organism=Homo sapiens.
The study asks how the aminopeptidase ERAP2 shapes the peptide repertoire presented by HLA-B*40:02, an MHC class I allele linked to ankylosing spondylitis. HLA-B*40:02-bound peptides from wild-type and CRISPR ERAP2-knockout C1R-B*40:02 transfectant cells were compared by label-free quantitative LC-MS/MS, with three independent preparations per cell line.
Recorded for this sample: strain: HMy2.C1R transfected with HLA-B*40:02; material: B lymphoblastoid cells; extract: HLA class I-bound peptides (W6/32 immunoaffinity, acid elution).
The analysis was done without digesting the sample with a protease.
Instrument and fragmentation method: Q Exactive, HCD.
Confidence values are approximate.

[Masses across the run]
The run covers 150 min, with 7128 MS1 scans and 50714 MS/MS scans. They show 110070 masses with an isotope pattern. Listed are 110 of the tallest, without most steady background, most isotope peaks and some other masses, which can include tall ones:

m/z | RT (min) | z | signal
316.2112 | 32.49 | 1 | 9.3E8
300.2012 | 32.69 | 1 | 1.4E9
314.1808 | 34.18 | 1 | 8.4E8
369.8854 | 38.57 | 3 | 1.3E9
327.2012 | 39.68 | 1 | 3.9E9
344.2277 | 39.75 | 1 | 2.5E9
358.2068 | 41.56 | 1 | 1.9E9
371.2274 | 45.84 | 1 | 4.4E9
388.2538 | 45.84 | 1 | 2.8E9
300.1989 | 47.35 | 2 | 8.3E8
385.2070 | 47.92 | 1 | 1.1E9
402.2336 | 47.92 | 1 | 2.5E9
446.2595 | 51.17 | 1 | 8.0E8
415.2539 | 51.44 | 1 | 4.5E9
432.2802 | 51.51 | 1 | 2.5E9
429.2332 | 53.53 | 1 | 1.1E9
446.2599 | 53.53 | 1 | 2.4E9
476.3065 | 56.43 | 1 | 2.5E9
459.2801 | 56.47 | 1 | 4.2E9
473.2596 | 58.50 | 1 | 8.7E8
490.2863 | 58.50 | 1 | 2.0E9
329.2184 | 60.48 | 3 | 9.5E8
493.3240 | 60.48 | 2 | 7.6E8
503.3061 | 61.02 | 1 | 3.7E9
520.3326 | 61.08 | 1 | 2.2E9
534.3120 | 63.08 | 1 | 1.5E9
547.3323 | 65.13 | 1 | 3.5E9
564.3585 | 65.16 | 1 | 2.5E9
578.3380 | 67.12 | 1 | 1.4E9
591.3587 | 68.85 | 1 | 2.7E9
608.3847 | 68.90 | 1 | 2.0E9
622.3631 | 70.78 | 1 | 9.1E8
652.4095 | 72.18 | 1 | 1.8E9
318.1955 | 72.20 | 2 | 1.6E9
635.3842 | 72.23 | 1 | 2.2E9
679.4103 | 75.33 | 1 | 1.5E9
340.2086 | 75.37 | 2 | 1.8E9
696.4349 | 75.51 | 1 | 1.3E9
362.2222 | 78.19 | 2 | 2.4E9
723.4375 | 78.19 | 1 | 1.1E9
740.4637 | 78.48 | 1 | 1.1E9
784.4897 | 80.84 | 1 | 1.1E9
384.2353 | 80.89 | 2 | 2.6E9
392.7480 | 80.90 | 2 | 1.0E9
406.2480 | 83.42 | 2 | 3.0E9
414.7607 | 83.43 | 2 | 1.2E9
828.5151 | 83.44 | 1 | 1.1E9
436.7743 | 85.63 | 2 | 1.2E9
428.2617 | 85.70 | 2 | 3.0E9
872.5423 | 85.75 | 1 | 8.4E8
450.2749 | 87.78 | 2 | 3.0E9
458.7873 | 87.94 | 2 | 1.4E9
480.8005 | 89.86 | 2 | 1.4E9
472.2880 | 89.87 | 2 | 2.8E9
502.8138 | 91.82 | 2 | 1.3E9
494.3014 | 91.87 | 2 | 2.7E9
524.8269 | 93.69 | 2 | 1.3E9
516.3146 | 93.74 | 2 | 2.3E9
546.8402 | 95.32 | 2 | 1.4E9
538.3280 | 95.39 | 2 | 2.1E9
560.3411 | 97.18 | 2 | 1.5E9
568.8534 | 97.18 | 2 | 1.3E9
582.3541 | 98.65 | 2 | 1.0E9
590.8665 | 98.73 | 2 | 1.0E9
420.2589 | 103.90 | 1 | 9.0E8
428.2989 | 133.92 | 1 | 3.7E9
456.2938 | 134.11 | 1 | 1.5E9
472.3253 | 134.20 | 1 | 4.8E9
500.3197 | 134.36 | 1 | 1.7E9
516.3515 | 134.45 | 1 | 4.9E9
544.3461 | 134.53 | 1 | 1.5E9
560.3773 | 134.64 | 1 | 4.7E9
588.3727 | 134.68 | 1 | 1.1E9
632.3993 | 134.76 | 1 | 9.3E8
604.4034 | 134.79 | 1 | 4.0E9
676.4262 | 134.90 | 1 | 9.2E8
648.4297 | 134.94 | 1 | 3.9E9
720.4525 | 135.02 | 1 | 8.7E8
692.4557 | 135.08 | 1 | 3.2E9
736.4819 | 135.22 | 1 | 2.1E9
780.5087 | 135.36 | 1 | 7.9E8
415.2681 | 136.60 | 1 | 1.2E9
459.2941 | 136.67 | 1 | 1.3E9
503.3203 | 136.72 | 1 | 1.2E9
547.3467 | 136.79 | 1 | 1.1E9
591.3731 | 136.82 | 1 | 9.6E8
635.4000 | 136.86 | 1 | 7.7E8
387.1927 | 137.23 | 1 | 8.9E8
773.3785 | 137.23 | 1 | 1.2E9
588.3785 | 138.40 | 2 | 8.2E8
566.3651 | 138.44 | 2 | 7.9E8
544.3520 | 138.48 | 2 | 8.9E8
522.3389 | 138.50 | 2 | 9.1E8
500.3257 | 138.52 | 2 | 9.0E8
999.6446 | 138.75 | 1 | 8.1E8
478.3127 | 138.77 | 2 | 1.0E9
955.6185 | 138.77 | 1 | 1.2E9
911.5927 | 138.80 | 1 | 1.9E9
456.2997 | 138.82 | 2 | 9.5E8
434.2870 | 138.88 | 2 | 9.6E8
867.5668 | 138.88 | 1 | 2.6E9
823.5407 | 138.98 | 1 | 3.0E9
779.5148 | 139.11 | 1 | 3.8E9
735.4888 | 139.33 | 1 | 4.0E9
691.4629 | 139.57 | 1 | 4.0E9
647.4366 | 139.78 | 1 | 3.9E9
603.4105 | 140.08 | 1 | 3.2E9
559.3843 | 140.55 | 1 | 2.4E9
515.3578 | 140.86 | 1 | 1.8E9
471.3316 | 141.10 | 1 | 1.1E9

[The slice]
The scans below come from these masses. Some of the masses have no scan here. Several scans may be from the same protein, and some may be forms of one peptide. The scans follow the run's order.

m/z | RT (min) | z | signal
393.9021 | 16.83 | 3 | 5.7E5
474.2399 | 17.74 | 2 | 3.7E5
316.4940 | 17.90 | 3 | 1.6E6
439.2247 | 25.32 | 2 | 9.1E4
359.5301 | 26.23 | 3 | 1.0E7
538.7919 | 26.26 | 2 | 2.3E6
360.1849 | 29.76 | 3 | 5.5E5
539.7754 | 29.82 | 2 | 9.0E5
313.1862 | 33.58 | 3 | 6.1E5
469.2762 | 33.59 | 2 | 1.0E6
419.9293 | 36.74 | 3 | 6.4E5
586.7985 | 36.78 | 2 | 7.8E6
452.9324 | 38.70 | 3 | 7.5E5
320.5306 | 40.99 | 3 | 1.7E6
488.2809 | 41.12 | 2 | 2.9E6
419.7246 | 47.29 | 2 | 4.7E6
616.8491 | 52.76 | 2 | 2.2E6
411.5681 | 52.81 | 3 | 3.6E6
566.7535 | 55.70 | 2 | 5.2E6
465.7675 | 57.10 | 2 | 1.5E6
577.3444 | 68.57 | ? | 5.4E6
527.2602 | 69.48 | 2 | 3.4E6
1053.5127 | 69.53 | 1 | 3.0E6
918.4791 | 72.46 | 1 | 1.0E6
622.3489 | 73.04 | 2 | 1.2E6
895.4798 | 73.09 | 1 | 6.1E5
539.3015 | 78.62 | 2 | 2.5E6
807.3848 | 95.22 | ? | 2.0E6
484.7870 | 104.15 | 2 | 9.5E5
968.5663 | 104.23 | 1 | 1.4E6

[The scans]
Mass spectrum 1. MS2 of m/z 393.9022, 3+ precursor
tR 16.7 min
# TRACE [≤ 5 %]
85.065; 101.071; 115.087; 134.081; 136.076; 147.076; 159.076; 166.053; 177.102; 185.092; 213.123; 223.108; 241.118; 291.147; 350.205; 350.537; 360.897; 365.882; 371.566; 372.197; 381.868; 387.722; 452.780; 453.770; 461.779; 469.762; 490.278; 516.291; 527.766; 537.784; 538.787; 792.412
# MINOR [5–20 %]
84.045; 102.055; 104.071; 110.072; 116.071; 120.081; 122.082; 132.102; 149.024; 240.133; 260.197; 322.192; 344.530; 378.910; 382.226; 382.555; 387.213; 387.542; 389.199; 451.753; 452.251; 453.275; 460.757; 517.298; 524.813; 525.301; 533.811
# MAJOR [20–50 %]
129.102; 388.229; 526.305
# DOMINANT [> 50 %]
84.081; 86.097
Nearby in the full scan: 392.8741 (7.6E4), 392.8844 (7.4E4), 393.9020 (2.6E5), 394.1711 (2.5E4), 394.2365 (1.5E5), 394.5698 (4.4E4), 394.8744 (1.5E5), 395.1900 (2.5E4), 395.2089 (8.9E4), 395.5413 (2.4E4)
Fragment ions:
- 132.102: y1 +L
- 260.197: y2 +K
- 461.779: y7²⁺
- 526.305: y8²⁺ +E
- 460.757: b7²⁺
- 453.275: y7-NH3²⁺
- 517.298: y8-H2O²⁺
- 240.133: b2-H2O
- 241.118: b2-NH3
- 185.092: b3-NH3²⁺
- 451.753: b7-H2O²⁺
- 516.291: b8-NH3²⁺
- 388.229: p-NH3³⁺
- 84.045: immonium E-H2O
- 84.081: immonium K-NH3
- 86.097: immonium L/I
- 101.071: immonium Q
- 102.055: immonium E
- 110.072: immonium H
- 452.251: b7-H2O²⁺ 13C
Proposed sequence: KEQQLRHKL 0.98
Protein: Integrator complex subunit 2 (INTS2, Q9H0H0)

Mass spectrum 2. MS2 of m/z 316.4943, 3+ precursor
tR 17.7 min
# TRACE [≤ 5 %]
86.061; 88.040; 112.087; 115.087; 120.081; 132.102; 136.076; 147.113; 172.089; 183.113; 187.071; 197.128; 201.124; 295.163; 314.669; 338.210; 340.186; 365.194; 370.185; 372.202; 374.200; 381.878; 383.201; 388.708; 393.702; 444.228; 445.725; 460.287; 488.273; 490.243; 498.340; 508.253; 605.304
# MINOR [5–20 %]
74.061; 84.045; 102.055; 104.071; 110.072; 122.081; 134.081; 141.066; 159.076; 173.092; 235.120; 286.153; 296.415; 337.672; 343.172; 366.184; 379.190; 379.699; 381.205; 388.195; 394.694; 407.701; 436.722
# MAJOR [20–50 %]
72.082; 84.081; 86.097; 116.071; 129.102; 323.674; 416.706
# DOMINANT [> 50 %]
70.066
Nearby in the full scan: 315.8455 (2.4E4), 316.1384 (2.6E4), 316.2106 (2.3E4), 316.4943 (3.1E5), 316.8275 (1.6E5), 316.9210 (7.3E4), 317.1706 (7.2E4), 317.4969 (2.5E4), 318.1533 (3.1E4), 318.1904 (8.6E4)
Fragment ions:
- 116.071: y1 +P
- 173.092: y2 +G
- 508.253: y5 +PHT
- 605.304: y6 +P
- 381.205: y7²⁺ +R
- 445.725: y8²⁺ +E
- 187.071: b2 +GE
- 343.172: b3 +R
- 172.089: b3²⁺
- 337.672: b6²⁺ +PPH
- 388.195: b7²⁺ +T
- 416.706: b8²⁺ +G
- 490.243: y5-H2O
- 372.202: y7-H2O²⁺
- 436.722: y8-H2O²⁺
- 379.190: b7-H2O²⁺
- 407.701: b8-H2O²⁺
- 159.076: a2
- 235.120: internal PH
- 286.153: internal ER
- 365.194: internal ERP-H2O
- 383.201: internal ERP
- 488.273: internal RPPH
- 70.066: immonium P
- 74.061: immonium T
- 84.045: immonium E-H2O
- 102.055: immonium E
- 110.072: immonium H
- 112.087: immonium R-NH3
Proposed sequence: GERPPHTGP 0.99
Protein: Transmembrane protein PVRIG (PVRIG, Q6DKI7)

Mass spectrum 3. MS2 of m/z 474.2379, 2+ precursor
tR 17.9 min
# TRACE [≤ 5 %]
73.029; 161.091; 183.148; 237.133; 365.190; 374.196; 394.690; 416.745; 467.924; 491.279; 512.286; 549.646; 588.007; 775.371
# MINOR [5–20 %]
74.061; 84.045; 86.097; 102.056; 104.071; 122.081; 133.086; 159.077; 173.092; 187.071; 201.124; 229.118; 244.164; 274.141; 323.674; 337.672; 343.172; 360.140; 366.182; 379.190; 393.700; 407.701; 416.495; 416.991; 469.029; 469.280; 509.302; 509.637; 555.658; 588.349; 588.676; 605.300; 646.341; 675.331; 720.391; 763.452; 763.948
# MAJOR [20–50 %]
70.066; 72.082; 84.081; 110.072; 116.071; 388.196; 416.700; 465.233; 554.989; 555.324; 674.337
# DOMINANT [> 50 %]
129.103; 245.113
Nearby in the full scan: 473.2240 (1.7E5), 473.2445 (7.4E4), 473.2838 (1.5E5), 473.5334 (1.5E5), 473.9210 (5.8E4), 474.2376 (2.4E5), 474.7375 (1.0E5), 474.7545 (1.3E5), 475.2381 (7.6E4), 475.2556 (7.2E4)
The same neutral mass as scan 2, at another charge and at about the same time. The peaks in common include that scan's b2, b3, b6²⁺, b7²⁺, y1, y2 and y6.
Fragment ions:
- 116.071: y1 +P
- 173.092: y2 +G
- 274.141: y3 +T
- 605.300: y6 +PPH
- 187.071: b2 +GE
- 343.172: b3 +R
- 674.337: b6 +PPH
- 337.672: b6²⁺
- 388.196: b7²⁺ +T
- 379.190: b7-H2O²⁺
- 407.701: b8-H2O²⁺
- 159.077: a2
- 646.341: a6
- 465.233: p-H2O²⁺
- 70.066: immonium P
- 74.061: immonium T
- 84.045: immonium E-H2O
- 102.056: immonium E
- 110.072: immonium H
Proposed sequence: GERPPHTGP 0.98
Protein: Transmembrane protein PVRIG (PVRIG, Q6DKI7)

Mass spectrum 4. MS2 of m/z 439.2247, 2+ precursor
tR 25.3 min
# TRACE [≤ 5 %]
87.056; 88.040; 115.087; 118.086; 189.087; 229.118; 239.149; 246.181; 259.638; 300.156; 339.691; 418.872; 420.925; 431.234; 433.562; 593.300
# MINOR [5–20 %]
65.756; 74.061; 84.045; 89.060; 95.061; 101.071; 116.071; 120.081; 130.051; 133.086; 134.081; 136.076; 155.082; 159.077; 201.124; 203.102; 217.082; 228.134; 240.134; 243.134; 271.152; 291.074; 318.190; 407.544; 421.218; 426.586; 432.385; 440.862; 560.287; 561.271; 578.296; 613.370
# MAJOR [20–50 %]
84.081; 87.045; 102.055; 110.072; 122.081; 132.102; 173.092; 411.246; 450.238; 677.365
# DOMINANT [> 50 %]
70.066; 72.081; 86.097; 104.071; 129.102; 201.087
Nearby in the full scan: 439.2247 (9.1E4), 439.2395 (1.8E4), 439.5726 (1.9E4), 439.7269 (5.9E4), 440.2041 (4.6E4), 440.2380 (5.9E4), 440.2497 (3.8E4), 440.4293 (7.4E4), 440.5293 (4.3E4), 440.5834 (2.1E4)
Fragment ions:
- 118.086: y1 +V
- 246.181: y2 +K
- 450.238: y4 +GM(ox)
- 578.296: y5 +Q
- 677.365: y6 +V
- 201.087: b2 +AE
- 300.156: b3 +V
- 561.271: y5-NH3
- 613.370: y6-CH4SO
- 173.092: a2
- 72.081: immonium V
- 84.045: immonium E-H2O
- 84.081: immonium K-NH3
- 101.071: immonium Q
- 102.055: immonium E
Proposed sequence: AEVQGM(ox)KV 0.99
Protein: Protein PRR14L (PRR14L, Q5THK1)

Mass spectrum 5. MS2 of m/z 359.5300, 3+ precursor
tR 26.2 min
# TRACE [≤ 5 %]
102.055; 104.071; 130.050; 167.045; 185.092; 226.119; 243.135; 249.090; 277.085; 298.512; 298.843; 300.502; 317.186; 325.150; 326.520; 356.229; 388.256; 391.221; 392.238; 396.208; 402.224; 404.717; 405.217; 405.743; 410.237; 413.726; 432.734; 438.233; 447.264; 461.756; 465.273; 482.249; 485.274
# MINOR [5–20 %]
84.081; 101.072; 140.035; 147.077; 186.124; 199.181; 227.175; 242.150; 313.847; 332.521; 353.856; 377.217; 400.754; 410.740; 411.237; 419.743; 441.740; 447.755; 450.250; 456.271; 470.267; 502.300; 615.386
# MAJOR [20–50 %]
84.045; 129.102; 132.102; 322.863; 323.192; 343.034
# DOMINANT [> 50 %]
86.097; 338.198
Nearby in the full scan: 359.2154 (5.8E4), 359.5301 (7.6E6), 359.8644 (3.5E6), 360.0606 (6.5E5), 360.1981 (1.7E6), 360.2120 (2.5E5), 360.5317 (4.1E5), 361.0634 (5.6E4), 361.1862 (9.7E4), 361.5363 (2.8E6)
Fragment ions:
- 132.102: y1 +L
- 388.256: y3 +KQ
- 502.300: y4 +N
- 615.386: y5 +I
- 400.754: y7²⁺ +GK
- 465.273: y8²⁺ +E
- 277.085: b2 +M(ox)E
- 242.150: y2-H2O
- 243.135: y2-NH3
- 485.274: y4-NH3
- 392.238: y7-NH3²⁺
- 456.271: y8-H2O²⁺
- 249.090: a2
- 338.198: p-CH4SO³⁺
- 353.856: p-NH3³⁺
- 356.229: internal KIN
- 84.045: immonium E-H2O
- 84.081: immonium K-NH3
- 86.097: immonium L/I
- 101.072: immonium Q
- 102.055: immonium E
Proposed sequence: M(ox)EGKINKQL 0.99
Protein: Nucleolar protein 58 (NOP58, Q9Y2X3)

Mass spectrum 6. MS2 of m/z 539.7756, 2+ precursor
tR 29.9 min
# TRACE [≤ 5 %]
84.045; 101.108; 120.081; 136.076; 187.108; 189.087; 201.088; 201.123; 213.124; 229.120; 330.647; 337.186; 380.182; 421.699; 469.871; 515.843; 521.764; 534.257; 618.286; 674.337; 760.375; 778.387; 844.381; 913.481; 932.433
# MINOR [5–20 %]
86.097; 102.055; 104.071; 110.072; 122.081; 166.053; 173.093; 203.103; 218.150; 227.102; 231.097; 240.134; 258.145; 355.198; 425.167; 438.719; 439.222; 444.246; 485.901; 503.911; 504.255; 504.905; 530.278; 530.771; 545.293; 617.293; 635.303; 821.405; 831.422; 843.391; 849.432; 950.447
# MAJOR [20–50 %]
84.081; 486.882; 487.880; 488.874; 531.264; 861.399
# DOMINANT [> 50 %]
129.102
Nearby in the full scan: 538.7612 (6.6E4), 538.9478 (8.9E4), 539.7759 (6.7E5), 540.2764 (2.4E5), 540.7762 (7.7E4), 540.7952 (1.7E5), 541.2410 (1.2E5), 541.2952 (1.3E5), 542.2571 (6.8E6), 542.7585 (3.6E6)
Fragment ions:
- 218.150: y2 +KA
- 444.246: y4 +PE
- 545.293: y5 +T
- 674.337: y6 +E
- 821.405: y7 +F
- 950.447: y8 +E
- 258.145: b2 +KE
- 534.257: b4 +FE
- 635.303: b5 +T
- 861.399: b7 +PE
- 201.123: y2-NH3
- 932.433: y8-H2O
- 240.134: b2-H2O
- 617.293: b5-H2O
- 843.391: b7-H2O
- 844.381: b7-NH3
- 101.108: a1
- 530.771: p-H2O²⁺
- 531.264: p-NH3²⁺
- 337.186: internal PEK-H2O
- 355.198: internal PEK
- 84.045: immonium E-H2O
- 84.081: immonium K-NH3
- 102.055: immonium E
- 120.081: immonium F
Proposed sequence: KEFETPEKA 0.99
Protein: Nucleolar protein 58 (NOP58, Q9Y2X3)

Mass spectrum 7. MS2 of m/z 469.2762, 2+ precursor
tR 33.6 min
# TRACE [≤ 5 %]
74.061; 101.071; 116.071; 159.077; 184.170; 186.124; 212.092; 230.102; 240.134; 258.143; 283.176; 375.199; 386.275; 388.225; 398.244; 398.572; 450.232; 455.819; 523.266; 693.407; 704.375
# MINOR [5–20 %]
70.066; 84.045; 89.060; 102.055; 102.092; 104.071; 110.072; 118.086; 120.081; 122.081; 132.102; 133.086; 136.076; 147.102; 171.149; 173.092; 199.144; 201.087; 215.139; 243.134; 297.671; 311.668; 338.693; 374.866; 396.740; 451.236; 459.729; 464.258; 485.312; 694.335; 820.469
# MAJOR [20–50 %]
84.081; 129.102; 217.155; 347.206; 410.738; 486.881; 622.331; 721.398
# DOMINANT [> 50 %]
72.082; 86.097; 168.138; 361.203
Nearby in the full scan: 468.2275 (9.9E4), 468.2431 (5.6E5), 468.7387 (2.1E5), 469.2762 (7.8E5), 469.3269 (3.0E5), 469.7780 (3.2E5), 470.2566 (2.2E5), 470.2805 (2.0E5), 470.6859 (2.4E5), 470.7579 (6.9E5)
Fragment ions:
- 118.086: y1 +V
- 217.155: y2 +V
- 258.143: b2 +KE
- 523.266: b4 +HQ
- 622.331: b5 +V
- 311.668: b5²⁺
- 721.398: b6 +V
- 361.203: b6²⁺
- 820.469: b7 +V
- 410.738: b7²⁺
- 199.144: y2-H2O
- 240.134: b2-H2O
- 704.375: b6-NH3
- 693.407: a6
- 72.082: immonium V
- 84.045: immonium E-H2O
- 84.081: immonium K-NH3
- 101.071: immonium Q
- 102.055: immonium E
- 110.072: immonium H
Proposed sequence: KEHQVVVV 0.99
Protein: Probable ATP-dependent RNA helicase DHX34 (DHX34, Q14147)

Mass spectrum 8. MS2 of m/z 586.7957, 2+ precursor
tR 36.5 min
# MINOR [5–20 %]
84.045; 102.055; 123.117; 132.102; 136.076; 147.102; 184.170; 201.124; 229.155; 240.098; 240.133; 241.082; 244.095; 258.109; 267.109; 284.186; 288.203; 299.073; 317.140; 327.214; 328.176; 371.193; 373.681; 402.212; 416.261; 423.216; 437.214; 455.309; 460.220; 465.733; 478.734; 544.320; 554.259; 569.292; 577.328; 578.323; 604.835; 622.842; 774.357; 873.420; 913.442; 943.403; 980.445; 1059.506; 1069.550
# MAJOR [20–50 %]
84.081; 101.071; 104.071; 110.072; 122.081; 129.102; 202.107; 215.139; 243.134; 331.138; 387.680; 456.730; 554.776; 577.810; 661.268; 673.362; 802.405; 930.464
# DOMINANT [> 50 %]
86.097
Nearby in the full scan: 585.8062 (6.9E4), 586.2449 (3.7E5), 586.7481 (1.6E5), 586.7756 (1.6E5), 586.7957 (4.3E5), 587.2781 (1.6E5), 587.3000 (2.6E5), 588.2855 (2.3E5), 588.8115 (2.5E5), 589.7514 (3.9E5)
Fragment ions:
- 132.102: y1 +L
- 288.203: y2 +R
- 416.261: y3 +Q
- 544.320: y4 +Q
- 673.362: y5 +E
- 802.405: y6 +E
- 930.464: y7 +Q
- 465.733: y7²⁺
- 1059.506: y8 +E
- 243.134: b2 +LE
- 371.193: b3 +Q
- 328.176: y5-H2O²⁺
- 913.442: y7-NH3
- 456.730: y7-H2O²⁺
- 215.139: a2
- 84.045: immonium E-H2O
- 86.097: immonium L/I
- 101.071: immonium Q
- 102.055: immonium E
Proposed sequence: LEQEEQQRL 0.90
Protein: Mitochondrial import inner membrane translocase subunit TIM50 (TIMM50, Q3ZCQ8)

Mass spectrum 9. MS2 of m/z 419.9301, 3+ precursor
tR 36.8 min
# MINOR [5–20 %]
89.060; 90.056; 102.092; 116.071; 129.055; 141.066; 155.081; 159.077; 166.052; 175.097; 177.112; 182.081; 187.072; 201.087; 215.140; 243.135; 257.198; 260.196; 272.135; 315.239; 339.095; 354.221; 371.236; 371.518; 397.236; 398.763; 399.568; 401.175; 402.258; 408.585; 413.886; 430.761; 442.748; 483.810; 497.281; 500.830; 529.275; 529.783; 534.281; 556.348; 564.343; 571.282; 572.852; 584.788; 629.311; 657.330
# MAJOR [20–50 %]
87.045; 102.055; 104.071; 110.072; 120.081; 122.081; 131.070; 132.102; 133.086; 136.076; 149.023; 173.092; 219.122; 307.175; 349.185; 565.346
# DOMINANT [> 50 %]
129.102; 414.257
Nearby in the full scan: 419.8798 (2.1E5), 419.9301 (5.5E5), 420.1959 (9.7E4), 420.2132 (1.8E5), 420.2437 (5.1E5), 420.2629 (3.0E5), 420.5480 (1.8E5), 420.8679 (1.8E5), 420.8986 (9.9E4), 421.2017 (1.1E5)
Fragment ions:
- 132.102: y1 +L
- 260.196: y2 +K
- 315.239: y5²⁺ +LKK
- 500.830: y8²⁺ +IEE
- 565.346: y9²⁺ +E
- 371.236: b3 +KEI
- 629.311: b5 +EE
- 556.348: y9-H2O²⁺
- 177.112: b3-H2O²⁺
- 414.257: p-NH3³⁺
- 102.055: immonium E
Proposed sequence: KEIEELKKKL 0.99
Protein: Kinesin-like protein KIF3A (KIF3A, Q9Y496)

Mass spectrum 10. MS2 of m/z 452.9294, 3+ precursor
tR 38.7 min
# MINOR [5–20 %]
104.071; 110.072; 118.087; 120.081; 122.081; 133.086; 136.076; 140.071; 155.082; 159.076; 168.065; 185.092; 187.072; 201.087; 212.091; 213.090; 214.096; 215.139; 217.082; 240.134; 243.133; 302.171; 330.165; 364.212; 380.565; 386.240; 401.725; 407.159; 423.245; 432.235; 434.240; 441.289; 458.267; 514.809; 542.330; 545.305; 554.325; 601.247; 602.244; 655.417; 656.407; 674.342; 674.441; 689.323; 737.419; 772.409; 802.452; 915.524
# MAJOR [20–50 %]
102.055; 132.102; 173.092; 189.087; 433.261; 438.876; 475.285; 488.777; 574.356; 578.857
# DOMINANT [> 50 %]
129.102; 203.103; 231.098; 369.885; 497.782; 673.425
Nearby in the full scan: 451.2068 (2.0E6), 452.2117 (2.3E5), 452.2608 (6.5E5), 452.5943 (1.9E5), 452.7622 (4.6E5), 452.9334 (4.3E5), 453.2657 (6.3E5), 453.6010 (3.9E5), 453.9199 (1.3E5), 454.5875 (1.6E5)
Fragment ions:
- 132.102: y1 +L
- 545.305: y4 +QER
- 674.342: y5 +E
- 401.725: y6²⁺ +K
- 915.524: y7 +L
- 458.267: y7²⁺
- 514.809: y8²⁺ +I
- 578.857: y9²⁺ +K
- 386.240: y9³⁺
- 201.087: b2 +AE
- 173.092: a2
- 102.055: immonium E
Proposed sequence: AEKILKEQERL 0.90
Protein: Stress-induced-phosphoprotein 1 (STIP1, P31948)

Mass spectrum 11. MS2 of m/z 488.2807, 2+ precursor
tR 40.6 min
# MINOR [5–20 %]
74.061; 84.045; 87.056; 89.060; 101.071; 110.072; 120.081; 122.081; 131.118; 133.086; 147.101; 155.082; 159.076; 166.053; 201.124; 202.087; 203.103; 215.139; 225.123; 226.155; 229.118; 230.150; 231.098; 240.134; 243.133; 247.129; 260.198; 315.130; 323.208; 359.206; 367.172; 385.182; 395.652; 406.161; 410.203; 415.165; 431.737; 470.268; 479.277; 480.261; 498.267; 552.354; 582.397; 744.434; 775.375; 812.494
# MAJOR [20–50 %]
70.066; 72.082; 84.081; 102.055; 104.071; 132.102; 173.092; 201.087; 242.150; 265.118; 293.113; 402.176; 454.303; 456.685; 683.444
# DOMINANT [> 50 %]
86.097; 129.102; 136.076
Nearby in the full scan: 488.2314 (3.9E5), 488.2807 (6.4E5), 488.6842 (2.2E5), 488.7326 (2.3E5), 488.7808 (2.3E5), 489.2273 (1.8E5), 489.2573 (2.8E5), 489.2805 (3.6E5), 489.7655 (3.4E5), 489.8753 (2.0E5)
Fragment ions:
- 132.102: y1 +L
- 260.198: y2 +K
- 454.303: y4 +PP
- 582.397: y5 +K
- 683.444: y6 +T
- 812.494: y7 +E
- 293.113: b2 +YE
- 265.118: a2
- 479.277: p-H2O²⁺
- 323.208: internal KPP
- 70.066: immonium P
- 74.061: immonium T
- 84.045: immonium E-H2O
- 84.081: immonium K-NH3
- 86.097: immonium L/I
- 102.055: immonium E
- 136.076: immonium Y
Proposed sequence: YETKPPKL 0.99
Protein: Cysteine-rich protein 2-binding protein (KAT14, Q9H8E8)

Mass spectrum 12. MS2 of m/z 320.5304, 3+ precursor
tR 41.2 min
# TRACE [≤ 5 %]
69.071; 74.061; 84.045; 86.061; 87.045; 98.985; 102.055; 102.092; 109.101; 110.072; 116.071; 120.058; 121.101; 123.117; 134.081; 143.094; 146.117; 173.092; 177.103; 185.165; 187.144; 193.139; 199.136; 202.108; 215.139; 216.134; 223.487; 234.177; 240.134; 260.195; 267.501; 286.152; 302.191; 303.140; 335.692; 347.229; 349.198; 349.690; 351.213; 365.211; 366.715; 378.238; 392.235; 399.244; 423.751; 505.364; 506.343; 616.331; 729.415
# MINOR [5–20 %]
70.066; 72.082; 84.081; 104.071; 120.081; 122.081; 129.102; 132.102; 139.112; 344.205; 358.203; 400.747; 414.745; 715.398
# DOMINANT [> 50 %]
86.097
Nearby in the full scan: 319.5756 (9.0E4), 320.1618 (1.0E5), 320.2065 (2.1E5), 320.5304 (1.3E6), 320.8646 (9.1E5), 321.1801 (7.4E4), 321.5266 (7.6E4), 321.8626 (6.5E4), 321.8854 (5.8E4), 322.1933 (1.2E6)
Fragment ions:
- 132.102: y1 +I
- 187.144: y3²⁺ +KI
- 715.398: b6
- 358.203: b6²⁺
- 414.745: b7²⁺ +I
- 240.134: b2-H2O
- 349.198: b6-H2O²⁺
- 349.690: b6-NH3²⁺
- 215.139: internal IT
- 74.061: immonium T
- 84.045: immonium E-H2O
- 84.081: immonium K-NH3
- 86.097: immonium L/I
- 102.055: immonium E
Proposed sequence: KEITDKII 0.45
Protein: Protein jagged-1 (JAG1, P78504), if the peptide is right

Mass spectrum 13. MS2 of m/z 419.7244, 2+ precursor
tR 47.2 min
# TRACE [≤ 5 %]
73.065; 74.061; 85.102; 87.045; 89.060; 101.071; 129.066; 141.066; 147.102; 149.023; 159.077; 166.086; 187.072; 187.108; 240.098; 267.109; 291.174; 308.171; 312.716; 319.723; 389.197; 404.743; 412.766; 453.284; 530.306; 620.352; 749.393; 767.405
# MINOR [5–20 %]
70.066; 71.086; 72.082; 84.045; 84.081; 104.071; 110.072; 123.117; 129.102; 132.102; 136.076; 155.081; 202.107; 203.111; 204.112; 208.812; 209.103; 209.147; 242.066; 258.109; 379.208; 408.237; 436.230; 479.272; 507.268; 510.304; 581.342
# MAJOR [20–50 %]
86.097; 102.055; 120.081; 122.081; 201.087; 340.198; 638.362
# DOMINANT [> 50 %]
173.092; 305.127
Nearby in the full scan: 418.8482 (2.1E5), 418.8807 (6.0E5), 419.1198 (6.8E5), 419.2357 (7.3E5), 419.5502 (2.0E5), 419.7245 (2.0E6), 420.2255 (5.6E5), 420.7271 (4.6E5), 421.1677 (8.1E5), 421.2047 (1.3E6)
Fragment ions:
- 132.102: y1 +L
- 340.198: y3 +HA
- 453.284: y4 +L
- 510.304: y5 +G
- 581.342: y6 +A
- 291.174: y6²⁺
- 638.362: y7 +G
- 767.405: y8 +E
- 201.087: b2 +AE
- 258.109: b3 +G
- 749.393: y8-H2O
- 240.098: b3-H2O
- 173.092: a2
- 308.171: internal GLH
- 379.208: internal AGLH
- 84.045: immonium E-H2O
- 86.097: immonium L/I
- 102.055: immonium E
- 110.072: immonium H
Proposed sequence: AEGAGLHAL 0.99
Protein: DENN domain-containing protein 4B (DENND4B, O75064)

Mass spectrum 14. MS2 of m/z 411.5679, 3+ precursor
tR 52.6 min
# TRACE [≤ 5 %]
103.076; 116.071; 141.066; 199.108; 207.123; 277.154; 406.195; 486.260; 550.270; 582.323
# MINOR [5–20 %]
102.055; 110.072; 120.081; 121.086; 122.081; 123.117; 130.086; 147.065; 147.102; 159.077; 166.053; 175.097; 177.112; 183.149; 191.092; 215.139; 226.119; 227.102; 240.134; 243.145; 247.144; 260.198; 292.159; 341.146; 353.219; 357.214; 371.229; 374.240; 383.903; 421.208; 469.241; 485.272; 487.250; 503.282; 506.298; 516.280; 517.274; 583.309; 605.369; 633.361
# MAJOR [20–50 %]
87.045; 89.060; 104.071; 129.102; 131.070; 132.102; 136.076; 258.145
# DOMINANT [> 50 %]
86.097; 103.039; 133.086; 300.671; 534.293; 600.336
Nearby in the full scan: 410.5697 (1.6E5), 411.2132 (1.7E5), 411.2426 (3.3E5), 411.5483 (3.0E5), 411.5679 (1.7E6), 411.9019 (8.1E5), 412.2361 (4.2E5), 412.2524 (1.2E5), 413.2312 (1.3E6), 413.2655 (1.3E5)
Fragment ions:
- 132.102: y1 +L
- 260.198: y2 +K
- 374.240: y3 +N
- 503.282: y4 +E
- 600.336: y5 +P
- 300.671: y5²⁺
- 258.145: b2 +KE
- 371.229: b3 +L
- 534.293: b4 +Y
- 633.361: b5 +V
- 487.250: b8²⁺ +PEN
- 357.214: y3-NH3
- 485.272: y4-H2O
- 486.260: y4-NH3
- 582.323: y5-H2O
- 583.309: y5-NH3
- 292.159: y5-NH3²⁺
- 240.134: b2-H2O
- 353.219: b3-H2O
- 177.112: b3-H2O²⁺
- 516.280: b4-H2O
- 506.298: a4
- 605.369: a5
- 199.108: internal PE-CO
- 227.102: internal PE
- 243.145: internal NK
- 277.154: internal LY
- 341.146: internal PEN
- 406.195: internal ELY
- 469.241: internal PENK
- 86.097: immonium L/I
- 102.055: immonium E
- 136.076: immonium Y
Proposed sequence: KELYVPENKL 0.99
Protein: Bifunctional 3'-phosphoadenosine 5'-phosphosulfate synthase 1 (PAPSS1, O43252)

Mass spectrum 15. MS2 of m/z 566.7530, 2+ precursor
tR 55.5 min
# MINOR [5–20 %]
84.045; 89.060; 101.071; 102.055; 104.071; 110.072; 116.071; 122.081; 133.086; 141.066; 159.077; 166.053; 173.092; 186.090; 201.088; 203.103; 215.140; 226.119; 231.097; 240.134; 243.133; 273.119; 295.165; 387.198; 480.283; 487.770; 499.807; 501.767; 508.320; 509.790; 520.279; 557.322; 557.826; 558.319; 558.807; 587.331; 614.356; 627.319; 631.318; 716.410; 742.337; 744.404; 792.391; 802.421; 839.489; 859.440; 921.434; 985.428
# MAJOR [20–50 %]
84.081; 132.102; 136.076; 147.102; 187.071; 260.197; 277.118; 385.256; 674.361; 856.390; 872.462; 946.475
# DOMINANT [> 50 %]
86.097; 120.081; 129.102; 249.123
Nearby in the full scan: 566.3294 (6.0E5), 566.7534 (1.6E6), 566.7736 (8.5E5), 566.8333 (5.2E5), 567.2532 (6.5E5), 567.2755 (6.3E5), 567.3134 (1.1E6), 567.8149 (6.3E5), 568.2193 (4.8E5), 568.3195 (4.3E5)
Fragment ions:
- 132.102: y1 +L
- 260.197: y2 +K
- 480.283: y4 +GY
- 627.319: y5 +M(ox)
- 742.337: y6 +D
- 856.390: y7 +N
- 985.428: y8 +E
- 277.118: b2 +FE
- 792.391: y7-CH4SO
- 921.434: y8-CH4SO
- 249.123: a2
- 84.045: immonium E-H2O
- 84.081: immonium K-NH3
- 86.097: immonium L/I
- 102.055: immonium E
- 120.081: immonium F
- 136.076: immonium Y
Proposed sequence: FENDM(ox)GYKL 0.99
Protein: BLOC-3 complex member HPS1 (HPS1, Q92902)

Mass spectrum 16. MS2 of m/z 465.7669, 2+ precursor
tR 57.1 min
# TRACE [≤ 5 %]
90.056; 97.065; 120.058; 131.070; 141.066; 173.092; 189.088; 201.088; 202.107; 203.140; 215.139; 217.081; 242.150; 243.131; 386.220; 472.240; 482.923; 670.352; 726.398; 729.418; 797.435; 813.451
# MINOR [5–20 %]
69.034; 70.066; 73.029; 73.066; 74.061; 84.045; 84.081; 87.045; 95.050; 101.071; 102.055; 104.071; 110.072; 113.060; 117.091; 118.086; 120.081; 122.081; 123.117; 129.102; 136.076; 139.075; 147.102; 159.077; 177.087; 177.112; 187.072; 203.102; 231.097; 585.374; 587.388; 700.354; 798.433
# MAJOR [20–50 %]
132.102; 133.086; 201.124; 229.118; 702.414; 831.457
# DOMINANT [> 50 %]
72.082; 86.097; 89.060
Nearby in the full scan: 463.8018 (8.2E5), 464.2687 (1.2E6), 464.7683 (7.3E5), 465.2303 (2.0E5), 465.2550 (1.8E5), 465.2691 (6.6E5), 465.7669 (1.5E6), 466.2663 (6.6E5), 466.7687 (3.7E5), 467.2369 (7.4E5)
Fragment ions:
- 132.102: y1 +L
- 587.388: y5
- 702.414: y6 +D
- 831.457: y7 +E
- 229.118: b2 +VE
- 813.451: y7-H2O
- 201.124: a2
- 72.082: immonium V
- 74.061: immonium T
- 84.045: immonium E-H2O
- 86.097: immonium L/I
- 102.055: immonium E
Proposed sequence: VEDVRTVL 0.99
Protein: Mitochondrial import inner membrane translocase subunit TIM50 (TIMM50, Q3ZCQ8)

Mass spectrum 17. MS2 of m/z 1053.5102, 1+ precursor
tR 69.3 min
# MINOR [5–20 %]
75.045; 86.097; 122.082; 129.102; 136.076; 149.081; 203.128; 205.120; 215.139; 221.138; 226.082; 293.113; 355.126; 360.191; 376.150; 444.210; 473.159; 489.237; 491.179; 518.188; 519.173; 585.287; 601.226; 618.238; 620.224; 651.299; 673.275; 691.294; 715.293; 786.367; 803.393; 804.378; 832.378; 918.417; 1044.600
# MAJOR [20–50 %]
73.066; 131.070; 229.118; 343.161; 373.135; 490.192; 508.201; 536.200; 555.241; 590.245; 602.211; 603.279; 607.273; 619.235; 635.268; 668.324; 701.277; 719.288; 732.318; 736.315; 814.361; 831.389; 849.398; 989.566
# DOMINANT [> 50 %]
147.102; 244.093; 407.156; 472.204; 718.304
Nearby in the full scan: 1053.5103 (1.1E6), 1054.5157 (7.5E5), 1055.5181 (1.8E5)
Fragment ions:
- 205.120: y2 +SV
- 229.118: b2 +VE
- 343.161: b3 +N
- 472.204: b4 +E
- 635.268: b5 +Y
- 736.315: b6 +T
- 849.398: b7 +I
- 618.238: b5-NH3
- 718.304: b6-H2O
- 719.288: b6-NH3
- 831.389: b7-H2O
- 832.378: b7-NH3
- 918.417: b8-H2O
- 444.210: a4
- 607.273: a5
- 355.126: internal ENE-H2O
- 373.135: internal ENE
- 407.156: internal NEY
- 508.201: internal NEYT
- 536.200: internal ENEY
- 86.097: immonium L/I
- 136.076: immonium Y
Proposed sequence: VENEYTISV 0.99
Protein: Phosphoinositide 3-kinase adapter protein 1 (PIK3AP1, Q6ZUJ8)

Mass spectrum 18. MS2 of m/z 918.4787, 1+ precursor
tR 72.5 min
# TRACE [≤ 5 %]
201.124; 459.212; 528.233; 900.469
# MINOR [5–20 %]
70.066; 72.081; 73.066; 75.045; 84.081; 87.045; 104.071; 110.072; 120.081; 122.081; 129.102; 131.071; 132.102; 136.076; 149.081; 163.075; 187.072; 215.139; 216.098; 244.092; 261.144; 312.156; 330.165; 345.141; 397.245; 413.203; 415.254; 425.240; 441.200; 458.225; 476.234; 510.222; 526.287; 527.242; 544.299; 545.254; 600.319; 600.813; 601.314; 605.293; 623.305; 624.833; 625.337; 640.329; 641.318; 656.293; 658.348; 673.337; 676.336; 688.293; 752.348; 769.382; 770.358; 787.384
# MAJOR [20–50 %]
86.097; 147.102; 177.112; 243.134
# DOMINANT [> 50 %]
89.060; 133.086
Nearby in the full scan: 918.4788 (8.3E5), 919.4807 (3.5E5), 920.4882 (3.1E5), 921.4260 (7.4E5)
Fragment ions:
- 132.102: y1 +L
- 261.144: y2 +E
- 476.234: y4 +TN
- 243.134: b2 +LE
- 330.165: b3 +S
- 544.299: b5 +IT
- 658.348: b6 +N
- 787.384: b7 +E
- 458.225: y4-H2O
- 459.212: y4-NH3
- 425.240: b4-H2O
- 526.287: b5-H2O
- 640.329: b6-H2O
- 641.318: b6-NH3
- 770.358: b7-NH3
- 215.139: a2
- 900.469: p-H2O
- 345.141: internal TNE
- 86.097: immonium L/I
Proposed sequence: LESITNEL 0.99
Protein: Enhancer of mRNA-decapping protein 3 (EDC3, Q96F86)

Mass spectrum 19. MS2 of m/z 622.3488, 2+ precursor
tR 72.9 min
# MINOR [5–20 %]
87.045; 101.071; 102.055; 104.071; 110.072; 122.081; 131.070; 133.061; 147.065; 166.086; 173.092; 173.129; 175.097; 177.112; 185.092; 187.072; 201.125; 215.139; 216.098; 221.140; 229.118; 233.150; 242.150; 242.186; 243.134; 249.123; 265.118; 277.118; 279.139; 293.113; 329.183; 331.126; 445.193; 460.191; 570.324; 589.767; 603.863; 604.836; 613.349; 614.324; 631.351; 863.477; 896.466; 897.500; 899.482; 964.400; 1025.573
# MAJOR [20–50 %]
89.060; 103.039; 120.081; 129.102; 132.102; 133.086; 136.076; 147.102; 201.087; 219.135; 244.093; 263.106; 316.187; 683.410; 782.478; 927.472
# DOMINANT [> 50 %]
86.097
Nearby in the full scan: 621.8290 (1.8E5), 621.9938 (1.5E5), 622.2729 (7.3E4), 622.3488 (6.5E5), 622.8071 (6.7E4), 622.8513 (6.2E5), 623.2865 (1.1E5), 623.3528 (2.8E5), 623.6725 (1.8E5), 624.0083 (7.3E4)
Fragment ions:
- 132.102: y1 +L
- 219.135: y2 +S
- 201.087: b2 +AE
- 570.324: b5 +LKQ
- 683.410: b6 +I
- 782.478: b7 +V
- 897.500: b8 +D
- 1025.573: b9 +Q
- 201.125: y2-H2O
- 329.183: y3-H2O
- 445.193: y4-NH3
- 173.092: a2
- 613.349: p-H2O²⁺
- 331.126: internal DQS
- 86.097: immonium L/I
- 101.071: immonium Q
- 102.055: immonium E
Proposed sequence: AELKQIVDQSL 0.99
Protein: BEN domain-containing protein 3 (BEND3, Q5T5X7)

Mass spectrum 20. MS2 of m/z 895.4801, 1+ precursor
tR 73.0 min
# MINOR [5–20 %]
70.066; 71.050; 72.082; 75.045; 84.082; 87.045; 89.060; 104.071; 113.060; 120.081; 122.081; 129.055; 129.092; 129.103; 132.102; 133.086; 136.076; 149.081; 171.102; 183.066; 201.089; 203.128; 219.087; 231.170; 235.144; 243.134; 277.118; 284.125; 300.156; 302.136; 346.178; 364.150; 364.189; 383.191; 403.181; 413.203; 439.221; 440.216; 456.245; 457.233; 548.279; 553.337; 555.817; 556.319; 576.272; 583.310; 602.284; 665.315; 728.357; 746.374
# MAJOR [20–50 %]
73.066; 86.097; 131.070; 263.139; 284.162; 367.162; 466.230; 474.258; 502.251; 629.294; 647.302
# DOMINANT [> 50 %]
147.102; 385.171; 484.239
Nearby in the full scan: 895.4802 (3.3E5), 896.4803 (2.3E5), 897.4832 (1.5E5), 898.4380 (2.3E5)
Fragment ions:
- 132.102: y1 +I
- 231.170: y2 +V
- 201.089: b2 +AE
- 302.136: b3 +T
- 403.181: b4 +T
- 502.251: b5 +V
- 665.315: b6 +Y
- 385.171: b4-H2O
- 484.239: b5-H2O
- 647.302: b6-H2O
- 746.374: b7-H2O
- 474.258: a5
- 346.178: internal TVY-H2O
- 364.189: internal TVY
- 72.082: immonium V
- 86.097: immonium L/I
- 136.076: immonium Y
Proposed sequence: AETTVYVI 0.95
Protein: Phosphoinositide 3-kinase adapter protein 1 (PIK3AP1, Q6ZUJ8)

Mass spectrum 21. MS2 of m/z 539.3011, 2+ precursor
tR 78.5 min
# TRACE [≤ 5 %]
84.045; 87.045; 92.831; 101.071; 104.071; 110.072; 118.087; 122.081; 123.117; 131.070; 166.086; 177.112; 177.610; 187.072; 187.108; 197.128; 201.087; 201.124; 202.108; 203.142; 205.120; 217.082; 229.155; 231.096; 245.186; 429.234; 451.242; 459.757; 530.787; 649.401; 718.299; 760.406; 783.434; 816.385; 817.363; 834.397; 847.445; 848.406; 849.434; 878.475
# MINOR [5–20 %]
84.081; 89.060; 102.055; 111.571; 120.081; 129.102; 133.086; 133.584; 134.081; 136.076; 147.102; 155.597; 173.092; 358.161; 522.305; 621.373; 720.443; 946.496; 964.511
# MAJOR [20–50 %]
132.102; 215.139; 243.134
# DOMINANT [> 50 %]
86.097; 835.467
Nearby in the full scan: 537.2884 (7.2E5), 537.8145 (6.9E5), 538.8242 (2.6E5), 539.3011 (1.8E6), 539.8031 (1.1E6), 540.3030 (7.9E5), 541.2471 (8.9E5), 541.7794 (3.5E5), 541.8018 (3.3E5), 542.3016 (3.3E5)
Fragment ions:
- 132.102: y1 +L
- 522.305: y4 +RAY
- 621.373: y5 +V
- 720.443: y6 +V
- 835.467: y7 +D
- 964.511: y8 +E
- 243.134: b2 +LE
- 358.161: b3 +D
- 783.434: b7
- 946.496: b8 +Y
- 215.139: a2
- 530.787: p-NH3²⁺
- 84.045: immonium E-H2O
- 86.097: immonium L/I
- 102.055: immonium E
- 136.076: immonium Y
Proposed sequence: LEDVVRAYL 0.99
Protein: Eukaryotic translation initiation factor 3 subunit A (EIF3A, Q14152)

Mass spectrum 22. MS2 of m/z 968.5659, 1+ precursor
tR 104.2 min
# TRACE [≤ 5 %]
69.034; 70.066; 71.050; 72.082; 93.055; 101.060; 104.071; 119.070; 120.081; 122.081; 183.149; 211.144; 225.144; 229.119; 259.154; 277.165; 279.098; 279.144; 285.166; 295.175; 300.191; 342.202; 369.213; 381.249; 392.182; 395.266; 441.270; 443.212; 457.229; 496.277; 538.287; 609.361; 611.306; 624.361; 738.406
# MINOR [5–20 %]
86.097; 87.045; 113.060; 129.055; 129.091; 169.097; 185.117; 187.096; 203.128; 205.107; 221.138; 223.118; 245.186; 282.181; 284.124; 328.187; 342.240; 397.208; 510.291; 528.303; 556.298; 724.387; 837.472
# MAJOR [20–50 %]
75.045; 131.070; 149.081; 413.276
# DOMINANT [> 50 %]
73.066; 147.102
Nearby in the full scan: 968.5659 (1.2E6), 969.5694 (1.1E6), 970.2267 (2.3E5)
Fragment ions:
- 245.186: y2 +LL
- 413.276: y4 +PA
- 528.303: y5 +D
- 328.187: b3 +VDI
- 441.270: b4 +L
- 556.298: b5 +D
- 724.387: b7 +PA
- 837.472: b8 +L
- 395.266: y4-H2O
- 510.291: y5-H2O
- 538.287: b5-H2O
- 300.191: a3
- 282.181: internal PAL
- 284.124: internal DPA
- 342.202: internal DIL
- 397.208: internal LDPA
- 457.229: internal DILD
- 70.066: immonium P
- 72.082: immonium V
- 86.097: immonium L/I
Proposed sequence: VDILDPALL 0.99
Protein: 26S proteasome regulatory subunit 6A (PSMC3, P17980)

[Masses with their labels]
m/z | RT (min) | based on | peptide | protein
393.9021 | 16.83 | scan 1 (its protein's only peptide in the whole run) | KEQQLRHKL | INTS2 (rests on one peptide)
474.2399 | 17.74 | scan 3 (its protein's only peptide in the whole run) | GERPPHTGP | PVRIG (rests on one peptide)
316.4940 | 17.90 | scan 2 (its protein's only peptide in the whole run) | GERPPHTGP | PVRIG (rests on one peptide)
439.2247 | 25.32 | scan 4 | AEVQGM(ox)KV | PRR14L
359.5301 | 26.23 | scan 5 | M(ox)EGKINKQL | NOP58
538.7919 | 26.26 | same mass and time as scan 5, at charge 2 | M(ox)EGKINKQL | NOP58
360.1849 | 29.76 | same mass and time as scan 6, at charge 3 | KEFETPEKA | NOP58
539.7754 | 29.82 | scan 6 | KEFETPEKA | NOP58
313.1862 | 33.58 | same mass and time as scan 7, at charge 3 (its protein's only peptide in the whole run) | KEHQVVVV | DHX34 (rests on one peptide)
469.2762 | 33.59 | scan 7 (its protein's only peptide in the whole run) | KEHQVVVV | DHX34 (rests on one peptide)
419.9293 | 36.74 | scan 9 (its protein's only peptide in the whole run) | KEIEELKKKL | KIF3A (rests on one peptide)
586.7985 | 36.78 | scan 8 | LEQEEQQRL | TIMM50
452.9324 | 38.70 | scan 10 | AEKILKEQERL | STIP1
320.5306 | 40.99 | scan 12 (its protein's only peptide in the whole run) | KEITDKII (only a guess) | JAG1, if the peptide is right (rests on one peptide)
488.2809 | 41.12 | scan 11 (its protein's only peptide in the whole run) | YETKPPKL | KAT14 (rests on one peptide)
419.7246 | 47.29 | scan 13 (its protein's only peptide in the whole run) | AEGAGLHAL | DENND4B (rests on one peptide)
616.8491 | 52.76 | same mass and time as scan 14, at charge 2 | KELYVPENKL | PAPSS1
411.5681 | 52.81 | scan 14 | KELYVPENKL | PAPSS1
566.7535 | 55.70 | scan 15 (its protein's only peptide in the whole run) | FENDM(ox)GYKL | HPS1 (rests on one peptide)
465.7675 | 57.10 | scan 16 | VEDVRTVL | TIMM50
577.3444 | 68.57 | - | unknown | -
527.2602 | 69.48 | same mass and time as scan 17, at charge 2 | VENEYTISV | PIK3AP1
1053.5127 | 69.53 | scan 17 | VENEYTISV | PIK3AP1
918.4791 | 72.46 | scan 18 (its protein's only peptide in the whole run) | LESITNEL | EDC3 (rests on one peptide)
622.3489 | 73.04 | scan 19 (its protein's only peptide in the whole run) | AELKQIVDQSL | BEND3 (rests on one peptide)
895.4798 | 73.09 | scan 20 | AETTVYVI | PIK3AP1
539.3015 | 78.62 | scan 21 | LEDVVRAYL | EIF3A
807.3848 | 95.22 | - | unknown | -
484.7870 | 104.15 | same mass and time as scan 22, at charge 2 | VDILDPALL | PSMC3
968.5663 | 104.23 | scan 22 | VDILDPALL | PSMC3

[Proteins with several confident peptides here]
- Scans 5 and 6: 2 peptides of Nucleolar protein 58 (NOP58, Q9Y2X3). These scans cover residues 30-38 and 64-72 of its 529 residues.
- Scans 8 and 16: 2 peptides of Mitochondrial import inner membrane translocase subunit TIM50 (TIMM50, Q3ZCQ8). These scans cover residues 291-298 and 318-326 of its 353 residues.
- Scans 17 and 20: 2 peptides of Phosphoinositide 3-kinase adapter protein 1 (PIK3AP1, Q6ZUJ8). These scans cover residues 190-197 and 226-234 of its 805 residues.